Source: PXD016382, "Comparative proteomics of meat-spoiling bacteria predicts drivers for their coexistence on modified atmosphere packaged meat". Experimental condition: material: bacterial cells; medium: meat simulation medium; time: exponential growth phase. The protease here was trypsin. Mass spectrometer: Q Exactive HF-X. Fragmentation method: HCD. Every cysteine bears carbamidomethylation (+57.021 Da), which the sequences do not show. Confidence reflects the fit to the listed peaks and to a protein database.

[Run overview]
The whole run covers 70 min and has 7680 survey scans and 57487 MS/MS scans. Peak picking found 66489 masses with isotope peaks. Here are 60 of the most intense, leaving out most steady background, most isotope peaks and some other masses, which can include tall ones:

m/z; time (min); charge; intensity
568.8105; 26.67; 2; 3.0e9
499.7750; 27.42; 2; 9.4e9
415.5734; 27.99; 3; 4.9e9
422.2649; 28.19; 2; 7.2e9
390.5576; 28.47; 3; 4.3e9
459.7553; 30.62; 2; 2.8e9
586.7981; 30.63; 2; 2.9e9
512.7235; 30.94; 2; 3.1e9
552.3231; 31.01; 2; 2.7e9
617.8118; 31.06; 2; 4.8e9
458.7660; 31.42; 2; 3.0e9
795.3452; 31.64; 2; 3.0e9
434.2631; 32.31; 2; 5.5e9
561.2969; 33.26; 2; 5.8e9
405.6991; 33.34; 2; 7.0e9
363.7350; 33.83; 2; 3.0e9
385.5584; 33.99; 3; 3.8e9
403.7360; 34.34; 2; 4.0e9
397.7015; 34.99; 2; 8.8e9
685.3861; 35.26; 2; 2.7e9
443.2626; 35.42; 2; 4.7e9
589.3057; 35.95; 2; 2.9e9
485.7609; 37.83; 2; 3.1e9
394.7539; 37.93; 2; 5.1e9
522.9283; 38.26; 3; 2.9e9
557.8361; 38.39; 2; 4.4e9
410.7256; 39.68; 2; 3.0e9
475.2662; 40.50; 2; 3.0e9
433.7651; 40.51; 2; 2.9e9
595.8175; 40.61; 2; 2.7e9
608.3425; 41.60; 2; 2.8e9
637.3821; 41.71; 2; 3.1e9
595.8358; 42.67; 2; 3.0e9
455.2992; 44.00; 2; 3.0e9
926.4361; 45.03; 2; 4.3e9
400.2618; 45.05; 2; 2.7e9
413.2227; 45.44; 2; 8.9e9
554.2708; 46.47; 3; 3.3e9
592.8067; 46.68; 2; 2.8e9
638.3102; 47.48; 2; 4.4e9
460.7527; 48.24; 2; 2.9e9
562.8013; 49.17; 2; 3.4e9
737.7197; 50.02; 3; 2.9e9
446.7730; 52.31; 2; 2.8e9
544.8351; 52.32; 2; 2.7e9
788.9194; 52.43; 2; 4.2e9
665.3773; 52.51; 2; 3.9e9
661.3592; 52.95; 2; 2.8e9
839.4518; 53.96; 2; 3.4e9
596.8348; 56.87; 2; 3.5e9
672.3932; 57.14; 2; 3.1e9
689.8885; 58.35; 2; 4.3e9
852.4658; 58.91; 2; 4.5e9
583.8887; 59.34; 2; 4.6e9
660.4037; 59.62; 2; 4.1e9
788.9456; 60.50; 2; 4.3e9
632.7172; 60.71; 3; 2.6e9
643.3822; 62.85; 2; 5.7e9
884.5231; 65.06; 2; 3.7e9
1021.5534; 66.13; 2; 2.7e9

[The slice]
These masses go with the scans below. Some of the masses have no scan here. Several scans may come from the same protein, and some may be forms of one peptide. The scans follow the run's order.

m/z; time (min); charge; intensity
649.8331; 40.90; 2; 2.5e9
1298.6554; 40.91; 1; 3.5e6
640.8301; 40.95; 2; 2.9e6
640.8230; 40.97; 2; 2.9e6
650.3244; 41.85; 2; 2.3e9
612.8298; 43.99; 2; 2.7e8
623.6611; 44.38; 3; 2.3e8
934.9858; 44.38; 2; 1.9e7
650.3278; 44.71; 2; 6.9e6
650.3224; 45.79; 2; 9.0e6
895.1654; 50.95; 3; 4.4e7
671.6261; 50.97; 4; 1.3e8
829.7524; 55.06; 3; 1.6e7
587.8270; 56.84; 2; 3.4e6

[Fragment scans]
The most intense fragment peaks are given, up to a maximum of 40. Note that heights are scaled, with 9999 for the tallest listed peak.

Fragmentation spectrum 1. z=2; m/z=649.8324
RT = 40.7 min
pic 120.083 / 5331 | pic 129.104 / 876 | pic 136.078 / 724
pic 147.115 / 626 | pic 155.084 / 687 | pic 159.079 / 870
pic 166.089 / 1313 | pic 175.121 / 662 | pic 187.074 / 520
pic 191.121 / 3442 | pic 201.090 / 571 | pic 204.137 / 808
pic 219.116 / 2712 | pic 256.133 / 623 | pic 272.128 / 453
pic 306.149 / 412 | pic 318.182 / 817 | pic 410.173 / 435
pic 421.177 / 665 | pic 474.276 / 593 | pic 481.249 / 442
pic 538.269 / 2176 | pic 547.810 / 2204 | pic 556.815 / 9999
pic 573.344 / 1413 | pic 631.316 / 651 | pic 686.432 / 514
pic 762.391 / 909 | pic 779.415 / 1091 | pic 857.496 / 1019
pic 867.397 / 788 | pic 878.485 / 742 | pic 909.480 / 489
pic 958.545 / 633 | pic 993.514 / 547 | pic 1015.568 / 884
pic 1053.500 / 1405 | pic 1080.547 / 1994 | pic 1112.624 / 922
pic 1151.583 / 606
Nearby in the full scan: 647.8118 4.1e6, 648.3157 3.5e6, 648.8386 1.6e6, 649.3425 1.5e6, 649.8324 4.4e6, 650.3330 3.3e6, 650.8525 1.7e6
Ion assignments: 147.115 is y1 +K, 204.137 is y2 +G, 318.182 is y3 +N, 481.249 is y4 +Y, 538.269 is y5 +G, 779.415 is y7 +QL, 878.485 is y8 +V, 993.514 is y9 +D, 1080.547 is y10 +S, 1151.583 is y11 +A, 219.116 is b2 +FA, 306.149 is b3 +S, 421.177 is b4 +D, 129.104 is y1-H2O, 762.391 is y7-NH3, 191.121 is a2, 159.079 is int. AS, 120.083 is F immonium, 136.078 is Y immonium
Match: FASDVQLGYNGK
Certainty: secure, 99%
From: Phosphocarrier protein HPr (ptsH, A0A1D2KKG1)

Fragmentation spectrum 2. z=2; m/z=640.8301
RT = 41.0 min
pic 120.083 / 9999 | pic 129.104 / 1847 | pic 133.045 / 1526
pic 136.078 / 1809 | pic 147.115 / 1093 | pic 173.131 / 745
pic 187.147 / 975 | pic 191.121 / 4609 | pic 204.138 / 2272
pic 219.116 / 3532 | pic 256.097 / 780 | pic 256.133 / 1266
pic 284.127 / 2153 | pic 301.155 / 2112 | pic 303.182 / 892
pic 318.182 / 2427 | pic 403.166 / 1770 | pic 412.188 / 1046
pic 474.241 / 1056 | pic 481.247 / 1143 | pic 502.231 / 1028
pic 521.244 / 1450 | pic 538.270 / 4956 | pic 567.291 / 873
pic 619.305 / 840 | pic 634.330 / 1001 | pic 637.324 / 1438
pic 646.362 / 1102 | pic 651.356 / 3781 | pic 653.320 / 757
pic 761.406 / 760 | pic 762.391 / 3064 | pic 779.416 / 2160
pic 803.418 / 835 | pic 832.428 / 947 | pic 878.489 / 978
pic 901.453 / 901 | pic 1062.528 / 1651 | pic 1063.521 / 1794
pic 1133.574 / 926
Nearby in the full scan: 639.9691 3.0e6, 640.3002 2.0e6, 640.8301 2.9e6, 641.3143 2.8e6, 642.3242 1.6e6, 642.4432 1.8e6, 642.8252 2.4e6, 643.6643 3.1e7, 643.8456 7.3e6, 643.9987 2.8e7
Against scan 1, this peptide measures about 18.00 Da lighter. Shared peaks include scan 1's b2, y1, y2, y3, y4, y5, y7 and y8. Moved by the same mass: that scan's b4 to 403.166, y10 to 1062.528, y11 to 1133.574.
Ion assignments: 147.115 is y1 +K, 204.138 is y2 +G, 318.182 is y3 +N, 481.247 is y4 +Y, 538.270 is y5 +G, 651.356 is y6 +L, 779.416 is y7 +Q, 878.489 is y8 +V, 1062.528 is y10 +SD[-18.0106], 1133.574 is y11 +A, 567.291 is y11^2, 219.116 is b2 +FA, 403.166 is b4 +SD[-18.0106], 502.231 is b5 +V, 129.104 is y1-H2O, 301.155 is y3-NH3, 521.244 is y5-NH3, 634.330 is y6-NH3, 762.391 is y7-NH3, 191.121 is a2, 474.241 is a5, 256.097 is int. ASD[-18.0106], 284.127 is int. SD[-18.0106]V, 412.188 is int. SD[-18.0106]VQ, 120.083 is F immonium, 136.078 is Y immonium
Match: FASD[-18.0106]VQLGYNGK
Certainty: uncertain, 55%
Other possibilities: FAS[-18.0106]DVQLGYNGK (outside chance, 35%)
Same sequence; the site is what is uncertain.
From: Phosphocarrier protein HPr (ptsH, A0A1D2KKG1)

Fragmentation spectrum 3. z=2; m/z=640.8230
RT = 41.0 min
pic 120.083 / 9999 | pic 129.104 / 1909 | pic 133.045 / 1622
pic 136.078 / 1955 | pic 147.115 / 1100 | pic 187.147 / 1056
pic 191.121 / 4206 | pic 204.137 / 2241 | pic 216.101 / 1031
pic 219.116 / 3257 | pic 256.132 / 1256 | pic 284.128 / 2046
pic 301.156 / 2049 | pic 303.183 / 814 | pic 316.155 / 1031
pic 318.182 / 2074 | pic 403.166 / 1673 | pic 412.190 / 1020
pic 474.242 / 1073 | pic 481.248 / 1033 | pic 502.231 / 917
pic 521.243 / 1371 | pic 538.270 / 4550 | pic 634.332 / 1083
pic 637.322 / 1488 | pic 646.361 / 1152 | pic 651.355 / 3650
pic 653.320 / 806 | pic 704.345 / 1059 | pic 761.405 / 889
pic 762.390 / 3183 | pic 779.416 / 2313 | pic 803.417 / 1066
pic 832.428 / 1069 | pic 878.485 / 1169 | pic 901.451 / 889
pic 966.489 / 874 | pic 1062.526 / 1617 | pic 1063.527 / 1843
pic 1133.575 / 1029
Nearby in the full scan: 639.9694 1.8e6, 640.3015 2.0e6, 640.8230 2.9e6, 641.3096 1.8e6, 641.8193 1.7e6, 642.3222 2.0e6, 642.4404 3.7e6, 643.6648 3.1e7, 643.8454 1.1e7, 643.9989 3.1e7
Compared with scan 1, this peptide measures about 18.02 Da lighter. Shared peaks include scan 1's b2, y1, y2, y3, y4, y5, y7 and y8. Moved by the same mass: scan 1's b4 to 403.166, y11 to 1133.575.
Ion assignments: 147.115 is y1 +K, 204.137 is y2 +G, 318.182 is y3 +N, 481.248 is y4 +Y, 538.270 is y5 +G, 651.355 is y6 +L, 779.416 is y7 +Q, 878.485 is y8 +V, 1133.575 is y11 +ASD[-18.0106], 219.116 is b2 +FA, 403.166 is b4 +SD[-18.0106], 129.104 is y1-H2O, 301.156 is y3-NH3, 521.243 is y5-NH3, 634.332 is y6-NH3, 762.390 is y7-NH3, 191.121 is a2, 284.128 is int. SD[-18.0106]V, 412.190 is int. SD[-18.0106]VQ, 120.083 is F immonium, 136.078 is Y immonium
Match: FASD[-18.0106]VQLGYNGK
Certainty: uncertain, 55%
Other possibilities: FAS[-18.0106]DVQLGYNGK (outside chance, 35%)
Same sequence; the site is what is uncertain.
From: Phosphocarrier protein HPr (ptsH, A0A1D2KKG1)

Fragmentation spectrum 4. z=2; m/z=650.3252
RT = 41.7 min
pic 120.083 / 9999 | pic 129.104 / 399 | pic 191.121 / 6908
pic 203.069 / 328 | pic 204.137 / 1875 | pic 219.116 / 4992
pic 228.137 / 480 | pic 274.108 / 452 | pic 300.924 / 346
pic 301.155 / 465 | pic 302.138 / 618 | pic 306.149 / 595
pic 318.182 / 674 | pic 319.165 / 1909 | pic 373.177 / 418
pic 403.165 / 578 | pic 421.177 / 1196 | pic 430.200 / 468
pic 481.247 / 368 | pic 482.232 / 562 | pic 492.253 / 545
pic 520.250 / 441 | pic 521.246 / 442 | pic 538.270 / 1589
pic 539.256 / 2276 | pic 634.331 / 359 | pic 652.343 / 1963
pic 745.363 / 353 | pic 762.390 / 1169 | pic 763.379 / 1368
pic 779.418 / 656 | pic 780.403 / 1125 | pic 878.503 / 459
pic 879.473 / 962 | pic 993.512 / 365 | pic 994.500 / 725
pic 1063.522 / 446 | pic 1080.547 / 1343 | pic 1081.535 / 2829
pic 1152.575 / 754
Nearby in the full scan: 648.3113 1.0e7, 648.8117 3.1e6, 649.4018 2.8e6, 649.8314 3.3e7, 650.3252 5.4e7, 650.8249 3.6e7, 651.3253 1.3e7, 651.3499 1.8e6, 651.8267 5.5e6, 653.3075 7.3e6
Compared with scan 1, the neutral mass is about 0.99 Da heavier. Shared peaks include that scan's b2, b3, b4 and y2. Shifted by that mass: scan 1's y3 to 319.165, y4 to 482.232, y5 to 539.256, y7 to 780.403, y8 to 879.473.
Ion assignments: 204.137 is y2 +GK, 319.165 is y3 +N[+0.9840], 482.232 is y4 +Y, 539.256 is y5 +G, 652.343 is y6 +L, 780.403 is y7 +Q, 879.473 is y8 +V, 994.500 is y9 +D, 1081.535 is y10 +S, 1152.575 is y11 +A, 219.116 is b2 +FA, 306.149 is b3 +S, 421.177 is b4 +D, 520.250 is b5 +V, 129.104 is y1-H2O, 301.155 is y3-H2O, 302.138 is y3-NH3, 763.379 is y7-NH3, 1063.522 is y10-H2O, 403.165 is b4-H2O, 191.121 is a2, 492.253 is a5, 203.069 is int. SD, 228.137 is int. VQ, 274.108 is int. ASD, 373.177 is int. ASDV, 430.200 is int. SDVQ, 120.083 is F immonium
Match: FASDVQLGYN[+0.9840]GK
Certainty: probable, 95%
From: Phosphocarrier protein HPr (ptsH, A0A1D2KKG1)

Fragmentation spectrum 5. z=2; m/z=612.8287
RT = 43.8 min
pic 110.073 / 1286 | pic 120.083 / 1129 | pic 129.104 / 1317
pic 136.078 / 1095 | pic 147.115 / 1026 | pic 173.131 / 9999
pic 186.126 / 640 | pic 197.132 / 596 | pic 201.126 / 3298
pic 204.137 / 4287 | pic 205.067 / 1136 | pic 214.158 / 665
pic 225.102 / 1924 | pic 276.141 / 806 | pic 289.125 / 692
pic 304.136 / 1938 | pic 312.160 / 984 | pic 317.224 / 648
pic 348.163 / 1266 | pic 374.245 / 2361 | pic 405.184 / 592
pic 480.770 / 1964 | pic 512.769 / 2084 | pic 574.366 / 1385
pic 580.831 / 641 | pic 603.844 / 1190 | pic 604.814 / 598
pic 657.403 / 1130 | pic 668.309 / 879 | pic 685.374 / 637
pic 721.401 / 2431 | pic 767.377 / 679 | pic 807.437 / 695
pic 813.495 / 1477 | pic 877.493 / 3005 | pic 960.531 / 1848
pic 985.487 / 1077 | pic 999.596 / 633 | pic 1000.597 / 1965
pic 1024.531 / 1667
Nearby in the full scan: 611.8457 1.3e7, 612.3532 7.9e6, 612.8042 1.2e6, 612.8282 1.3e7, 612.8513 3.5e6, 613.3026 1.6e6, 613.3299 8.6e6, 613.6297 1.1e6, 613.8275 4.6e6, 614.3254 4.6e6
Ion assignments: 147.115 is y1 +K, 204.137 is y2 +G, 317.224 is y3 +I, 374.245 is y4 +G, 574.366 is y6 +SL, 721.401 is y7 +M[+15.9949], 877.493 is y9 +GV, 1024.531 is y10 +M[+15.9949], 512.769 is y10^2, 201.126 is b2 +SI, 348.163 is b3 +M[+15.9949], 405.184 is b4 +G, 129.104 is y1-H2O, 186.126 is y2-H2O, 657.403 is y7-CH4SO, 813.495 is y9-CH4SO, 960.531 is y10-CH4SO, 480.770 is y10-CH4SO^2, 173.131 is a2, 580.831 is prec-CH4SO^2, 205.067 is int. M[+15.9949]G, 304.136 is int. M[+15.9949]GV
Match: SIM[+15.9949]GVM[+15.9949]SLGIGK
Certainty: secure, 99%
From: Phosphocarrier protein HPr (ptsH, A0A1D2KKG1)

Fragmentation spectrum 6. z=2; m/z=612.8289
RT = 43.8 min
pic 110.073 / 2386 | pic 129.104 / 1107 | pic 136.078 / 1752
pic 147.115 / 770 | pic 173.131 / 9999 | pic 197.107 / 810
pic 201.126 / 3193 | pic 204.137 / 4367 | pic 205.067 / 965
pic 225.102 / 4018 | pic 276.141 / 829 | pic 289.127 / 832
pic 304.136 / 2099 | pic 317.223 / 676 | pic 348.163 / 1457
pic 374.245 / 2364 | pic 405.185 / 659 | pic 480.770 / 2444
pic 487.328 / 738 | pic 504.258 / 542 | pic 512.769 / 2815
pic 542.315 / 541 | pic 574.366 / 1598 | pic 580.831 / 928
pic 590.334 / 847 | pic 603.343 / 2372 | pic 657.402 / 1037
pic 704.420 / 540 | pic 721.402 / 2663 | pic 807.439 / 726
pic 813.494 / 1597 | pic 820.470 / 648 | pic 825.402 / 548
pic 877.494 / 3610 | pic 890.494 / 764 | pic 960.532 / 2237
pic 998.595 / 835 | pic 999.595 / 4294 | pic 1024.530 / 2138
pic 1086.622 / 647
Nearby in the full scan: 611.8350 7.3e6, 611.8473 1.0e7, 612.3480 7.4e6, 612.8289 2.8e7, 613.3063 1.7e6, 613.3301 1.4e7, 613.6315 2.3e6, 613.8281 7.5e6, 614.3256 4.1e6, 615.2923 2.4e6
Same precursor as scan 5 and at about the same time. The peaks in common include scan 5's y2, y3, y4, y6, y7, y9, y10 and y10^2.
Ion assignments: 147.115 is y1 +K, 204.137 is y2 +G, 317.223 is y3 +I, 374.245 is y4 +G, 487.328 is y5 +L, 574.366 is y6 +S, 721.402 is y7 +M[+15.9949], 820.470 is y8 +V, 877.494 is y9 +G, 1024.530 is y10 +M[+15.9949], 512.769 is y10^2, 201.126 is b2 +SI, 348.163 is b3 +M[+15.9949], 405.185 is b4 +G, 504.258 is b5 +V, 129.104 is y1-H2O, 657.402 is y7-CH4SO, 813.494 is y9-CH4SO, 960.532 is y10-CH4SO, 480.770 is y10-CH4SO^2, 173.131 is a2, 580.831 is prec-CH4SO^2, 205.067 is int. M[+15.9949]G, 304.136 is int. M[+15.9949]GV
Match: SIM[+15.9949]GVM[+15.9949]SLGIGK
Certainty: secure, 99%
From: Phosphocarrier protein HPr (ptsH, A0A1D2KKG1)

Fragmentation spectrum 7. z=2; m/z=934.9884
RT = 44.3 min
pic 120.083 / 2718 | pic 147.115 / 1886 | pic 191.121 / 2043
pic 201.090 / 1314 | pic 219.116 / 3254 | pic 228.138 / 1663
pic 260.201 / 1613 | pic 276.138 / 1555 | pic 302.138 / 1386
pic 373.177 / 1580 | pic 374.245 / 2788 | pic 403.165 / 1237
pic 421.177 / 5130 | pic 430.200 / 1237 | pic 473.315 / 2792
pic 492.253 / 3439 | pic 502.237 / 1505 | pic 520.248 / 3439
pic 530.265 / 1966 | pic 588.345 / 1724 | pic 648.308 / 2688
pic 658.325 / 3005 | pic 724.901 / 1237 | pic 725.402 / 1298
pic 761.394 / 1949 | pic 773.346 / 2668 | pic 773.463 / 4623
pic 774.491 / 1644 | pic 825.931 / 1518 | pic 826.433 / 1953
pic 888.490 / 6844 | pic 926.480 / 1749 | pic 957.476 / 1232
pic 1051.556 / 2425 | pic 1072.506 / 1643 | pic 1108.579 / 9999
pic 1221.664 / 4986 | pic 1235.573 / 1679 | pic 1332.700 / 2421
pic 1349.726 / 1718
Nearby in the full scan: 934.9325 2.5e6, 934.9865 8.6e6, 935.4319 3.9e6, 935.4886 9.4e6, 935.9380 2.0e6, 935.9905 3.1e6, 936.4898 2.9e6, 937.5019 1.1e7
Relative to scan 4, the neutral mass is about 569.33 Da heavier. The peaks in common include scan 4's b2, b4 and b5. Shifted by that mass: that scan's y2 to 773.463 (y7 here), y3 to 888.490 (y8 here), y4 to 1051.556 (y9 here), y5 to 1108.579 (y10 here), y6 to 1221.664 (y11 here).
Ion assignments: 147.115 is y1 +K, 260.201 is y2 +L, 374.245 is y3 +N, 473.315 is y4 +V, 588.345 is y5 +D, 773.463 is y7 +GK, 888.490 is y8 +N[+0.9840], 1051.556 is y9 +Y, 1108.579 is y10 +G, 1221.664 is y11 +L, 1349.726 is y12 +Q, 724.901 is y13^2 +V, 825.931 is y15^2 +SD, 219.116 is b2 +FA, 421.177 is b4 +SD, 520.248 is b5 +V, 648.308 is b6 +Q, 761.394 is b7 +L, 1332.700 is y12-NH3, 403.165 is b4-H2O, 502.237 is b5-H2O, 191.121 is a2, 492.253 is a5, 926.480 is prec-NH3^2, 228.138 is int. VQ, 302.138 is int. SDV, 373.177 is int. ASDV, 430.200 is int. SDVQ, 120.083 is F immonium, 725.402 is y13^2 iso1, 826.433 is y15^2 iso1
Match: FASDVQLGYN[+0.9840]GKDVNLK
Certainty: secure, 99%
From: Phosphocarrier protein HPr (ptsH, A0A1D2KKG1)

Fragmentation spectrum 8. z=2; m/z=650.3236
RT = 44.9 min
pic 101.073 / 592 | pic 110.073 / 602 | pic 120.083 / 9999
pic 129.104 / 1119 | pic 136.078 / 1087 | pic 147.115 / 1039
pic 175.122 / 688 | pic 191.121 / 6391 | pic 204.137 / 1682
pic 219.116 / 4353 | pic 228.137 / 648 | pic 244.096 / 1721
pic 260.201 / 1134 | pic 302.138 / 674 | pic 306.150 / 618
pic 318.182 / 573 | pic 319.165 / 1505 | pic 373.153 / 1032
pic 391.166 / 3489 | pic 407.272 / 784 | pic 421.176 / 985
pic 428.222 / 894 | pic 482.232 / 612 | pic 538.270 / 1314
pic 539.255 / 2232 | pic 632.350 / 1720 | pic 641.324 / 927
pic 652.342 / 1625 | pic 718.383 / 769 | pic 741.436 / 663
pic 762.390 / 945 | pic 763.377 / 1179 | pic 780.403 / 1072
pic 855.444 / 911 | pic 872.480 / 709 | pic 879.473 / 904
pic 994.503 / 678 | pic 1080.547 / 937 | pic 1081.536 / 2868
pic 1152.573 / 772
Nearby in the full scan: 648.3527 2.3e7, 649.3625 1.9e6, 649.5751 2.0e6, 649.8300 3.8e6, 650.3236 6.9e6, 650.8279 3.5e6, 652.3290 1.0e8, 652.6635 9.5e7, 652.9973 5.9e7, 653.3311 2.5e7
The same precursor as scan 4, but 3 min later. Recurring here: scan 4's y4, y5, y6, y7, y8, y9, y10 and y11.
Ion assignments: 147.115 is y1 +K, 204.137 is y2 +G, 319.165 is y3 +N[+0.9840], 482.232 is y4 +Y, 539.255 is y5 +G, 652.342 is y6 +L, 780.403 is y7 +Q, 879.473 is y8 +V, 994.503 is y9 +D, 1081.536 is y10 +S, 1152.573 is y11 +A, 219.116 is b2 +FA, 306.150 is b3 +S, 421.176 is b4 +D, 129.104 is y1-H2O, 302.138 is y3-NH3, 763.377 is y7-NH3, 191.121 is a2, 641.324 is prec-H2O^2, 228.137 is int. VQ, 101.073 is Q immonium, 120.083 is F immonium, 136.078 is Y immonium
Match: FASDVQLGYN[+0.9840]GK
Certainty: secure, 98%
From: Phosphocarrier protein HPr (ptsH, A0A1D2KKG1)

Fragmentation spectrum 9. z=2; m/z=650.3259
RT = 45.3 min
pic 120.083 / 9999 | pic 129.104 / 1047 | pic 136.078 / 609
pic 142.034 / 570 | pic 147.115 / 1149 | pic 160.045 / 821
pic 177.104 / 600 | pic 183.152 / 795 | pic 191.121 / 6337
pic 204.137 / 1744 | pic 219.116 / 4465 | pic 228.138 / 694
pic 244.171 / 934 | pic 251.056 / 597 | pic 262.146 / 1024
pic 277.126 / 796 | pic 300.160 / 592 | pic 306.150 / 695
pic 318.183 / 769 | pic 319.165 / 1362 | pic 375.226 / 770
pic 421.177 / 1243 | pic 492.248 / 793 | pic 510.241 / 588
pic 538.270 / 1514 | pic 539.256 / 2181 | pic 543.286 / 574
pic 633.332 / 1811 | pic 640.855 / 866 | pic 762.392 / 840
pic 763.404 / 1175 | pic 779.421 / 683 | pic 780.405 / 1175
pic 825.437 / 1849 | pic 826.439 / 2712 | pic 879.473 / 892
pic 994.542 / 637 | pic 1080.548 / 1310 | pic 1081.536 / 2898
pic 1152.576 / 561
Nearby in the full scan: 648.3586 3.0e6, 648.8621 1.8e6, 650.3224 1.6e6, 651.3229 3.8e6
Same precursor as scan 4, but 4 min later. The peaks in common include scan 4's b4, y2, y3, y5, y7, y8, y10 and y11.
Ion assignments: 147.115 is y1 +K, 204.137 is y2 +G, 319.165 is y3 +N[+0.9840], 539.256 is y5 +GY, 780.405 is y7 +QL, 879.473 is y8 +V, 1081.536 is y10 +SD, 1152.576 is y11 +A, 219.116 is b2 +FA, 306.150 is b3 +S, 421.177 is b4 +D, 129.104 is y1-H2O, 191.121 is a2, 228.138 is int. VQ, 120.083 is F immonium, 136.078 is Y immonium
Match: FASDVQLGYN[+0.9840]GK
Certainty: secure, 98%
From: Phosphocarrier protein HPr (ptsH, A0A1D2KKG1)

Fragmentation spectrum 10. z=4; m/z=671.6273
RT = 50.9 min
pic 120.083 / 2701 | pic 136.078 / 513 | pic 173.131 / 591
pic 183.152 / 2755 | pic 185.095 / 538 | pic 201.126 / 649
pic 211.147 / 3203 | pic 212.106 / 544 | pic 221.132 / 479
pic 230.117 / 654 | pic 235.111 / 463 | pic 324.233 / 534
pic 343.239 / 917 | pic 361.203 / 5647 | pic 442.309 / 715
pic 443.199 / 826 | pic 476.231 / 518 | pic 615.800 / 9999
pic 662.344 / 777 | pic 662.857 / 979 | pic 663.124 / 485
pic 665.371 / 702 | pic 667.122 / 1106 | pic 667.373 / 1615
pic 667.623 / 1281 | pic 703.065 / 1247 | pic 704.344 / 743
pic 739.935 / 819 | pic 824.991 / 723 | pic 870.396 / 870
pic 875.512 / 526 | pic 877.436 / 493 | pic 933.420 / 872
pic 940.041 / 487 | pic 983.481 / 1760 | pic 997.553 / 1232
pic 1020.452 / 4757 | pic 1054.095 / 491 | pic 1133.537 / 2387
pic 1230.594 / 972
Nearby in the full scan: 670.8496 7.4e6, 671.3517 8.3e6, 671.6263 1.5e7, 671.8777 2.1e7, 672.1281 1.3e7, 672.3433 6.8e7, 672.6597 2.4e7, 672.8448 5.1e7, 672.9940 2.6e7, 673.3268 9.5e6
Ion assignments: 739.935 is y14^2, 824.991 is y16^2 +GI, 875.512 is y17^2 +T, 940.041 is y18^2 +E, 997.553 is y19^2 +D, 665.371 is y19^3, 1054.095 is y20^2 +I, 703.065 is y20^3, 230.117 is b2 +QT, 212.106 is b2-H2O, 667.122 is prec-H2O^4, 667.373 is prec-NH3^4, 120.083 is F immonium, 667.623 is prec-NH3^4 iso1
Match: QTFTVIDETGIHARPATLLVQSASK
Certainty: probable, 90%
From: Phosphocarrier protein HPr (ptsH, A0A1D2KKG1)

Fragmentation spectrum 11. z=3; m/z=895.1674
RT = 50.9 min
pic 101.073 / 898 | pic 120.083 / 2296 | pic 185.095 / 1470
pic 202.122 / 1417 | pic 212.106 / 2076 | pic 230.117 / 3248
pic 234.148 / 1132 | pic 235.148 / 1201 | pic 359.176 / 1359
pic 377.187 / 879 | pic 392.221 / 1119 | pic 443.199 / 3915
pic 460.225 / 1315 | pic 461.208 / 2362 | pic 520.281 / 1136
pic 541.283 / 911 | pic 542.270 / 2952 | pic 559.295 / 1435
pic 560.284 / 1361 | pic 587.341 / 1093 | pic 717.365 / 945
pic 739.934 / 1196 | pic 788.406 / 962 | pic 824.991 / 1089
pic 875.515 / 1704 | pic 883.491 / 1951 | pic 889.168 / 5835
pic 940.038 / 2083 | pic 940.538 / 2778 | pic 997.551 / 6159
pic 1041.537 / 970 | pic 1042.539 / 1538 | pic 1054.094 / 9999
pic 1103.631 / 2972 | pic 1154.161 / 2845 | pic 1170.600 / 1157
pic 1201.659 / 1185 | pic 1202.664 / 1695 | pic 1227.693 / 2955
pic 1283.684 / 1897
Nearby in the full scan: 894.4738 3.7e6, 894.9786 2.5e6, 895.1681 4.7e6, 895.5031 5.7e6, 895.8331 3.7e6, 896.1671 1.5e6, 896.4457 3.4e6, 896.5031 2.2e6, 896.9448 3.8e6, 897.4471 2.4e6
Same neutral mass as scan 10, in a different charge state and at about the same time. The peaks in common include that scan's b2, y14^2, y16^2, y17^2, y18^2, y19^2 and y20^2.
Ion assignments: 234.148 is y2 +SK, 392.221 is y4 +SA, 520.281 is y5 +Q, 739.934 is y14^2, 824.991 is y16^2 +GI, 875.515 is y17^2 +T, 940.038 is y18^2 +E, 997.551 is y19^2 +D, 1054.094 is y20^2 +I, 1103.631 is y21^2 +V, 1154.161 is y22^2 +T, 1227.693 is y23^2 +F, 230.117 is b2 +QT, 377.187 is b3 +F, 212.106 is b2-H2O, 359.176 is b3-H2O, 460.225 is b4-H2O, 461.208 is b4-NH3, 559.295 is b5-H2O, 560.284 is b5-NH3, 101.073 is a1, 202.122 is a2, 889.168 is prec-H2O^3, 120.083 is F immonium, 940.538 is y18^2 iso1
Match: QTFTVIDETGIHARPATLLVQSASK
Certainty: secure, 99%
From: Phosphocarrier protein HPr (ptsH, A0A1D2KKG1)

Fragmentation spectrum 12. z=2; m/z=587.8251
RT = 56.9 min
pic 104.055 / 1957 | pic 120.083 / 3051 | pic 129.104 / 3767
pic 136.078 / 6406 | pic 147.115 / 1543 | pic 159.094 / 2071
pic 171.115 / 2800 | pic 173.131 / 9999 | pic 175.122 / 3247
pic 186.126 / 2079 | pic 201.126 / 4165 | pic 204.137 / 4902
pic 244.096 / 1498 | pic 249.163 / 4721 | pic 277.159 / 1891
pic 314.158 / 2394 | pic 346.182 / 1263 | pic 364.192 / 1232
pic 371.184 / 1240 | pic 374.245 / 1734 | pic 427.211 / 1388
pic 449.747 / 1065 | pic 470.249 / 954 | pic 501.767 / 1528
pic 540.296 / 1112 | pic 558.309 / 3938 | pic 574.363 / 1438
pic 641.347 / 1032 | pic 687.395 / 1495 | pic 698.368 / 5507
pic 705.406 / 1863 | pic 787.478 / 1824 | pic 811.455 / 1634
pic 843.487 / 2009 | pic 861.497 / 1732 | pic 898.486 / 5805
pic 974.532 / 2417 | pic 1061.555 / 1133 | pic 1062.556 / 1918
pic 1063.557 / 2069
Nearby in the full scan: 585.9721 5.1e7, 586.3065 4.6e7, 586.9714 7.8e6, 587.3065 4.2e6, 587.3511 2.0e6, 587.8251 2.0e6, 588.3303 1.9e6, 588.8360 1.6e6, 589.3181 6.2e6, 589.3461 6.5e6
Ion assignments: nothing assigned
Match: no reliable match

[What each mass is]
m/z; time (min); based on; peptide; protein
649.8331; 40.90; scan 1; FASDVQLGYNGK; ptsH
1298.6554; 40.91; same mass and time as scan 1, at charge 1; FASDVQLGYNGK; ptsH
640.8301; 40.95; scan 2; FASD[-18.0106]VQLGYNGK (site uncertain); ptsH
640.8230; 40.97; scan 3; FASD[-18.0106]VQLGYNGK (site uncertain); ptsH
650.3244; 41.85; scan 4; FASDVQLGYN[+0.9840]GK; ptsH
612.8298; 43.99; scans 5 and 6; SIM[+15.9949]GVM[+15.9949]SLGIGK; ptsH
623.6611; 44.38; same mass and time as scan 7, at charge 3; FASDVQLGYN[+0.9840]GKDVNLK; ptsH
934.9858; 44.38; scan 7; FASDVQLGYN[+0.9840]GKDVNLK; ptsH
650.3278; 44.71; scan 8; FASDVQLGYN[+0.9840]GK; ptsH
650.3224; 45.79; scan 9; FASDVQLGYN[+0.9840]GK; ptsH
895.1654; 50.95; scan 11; QTFTVIDETGIHARPATLLVQSASK; ptsH
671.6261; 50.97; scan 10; QTFTVIDETGIHARPATLLVQSASK; ptsH
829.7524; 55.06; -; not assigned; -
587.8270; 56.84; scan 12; not assigned; -

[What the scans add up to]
- Scans 1, 2, 3, 4, 5, 6, 7, 8, 9, 10 and 11: 4 peptides of Phosphocarrier protein HPr (ptsH, A0A1D2KKG1). These scans cover residues 4-57 of its 88 residues.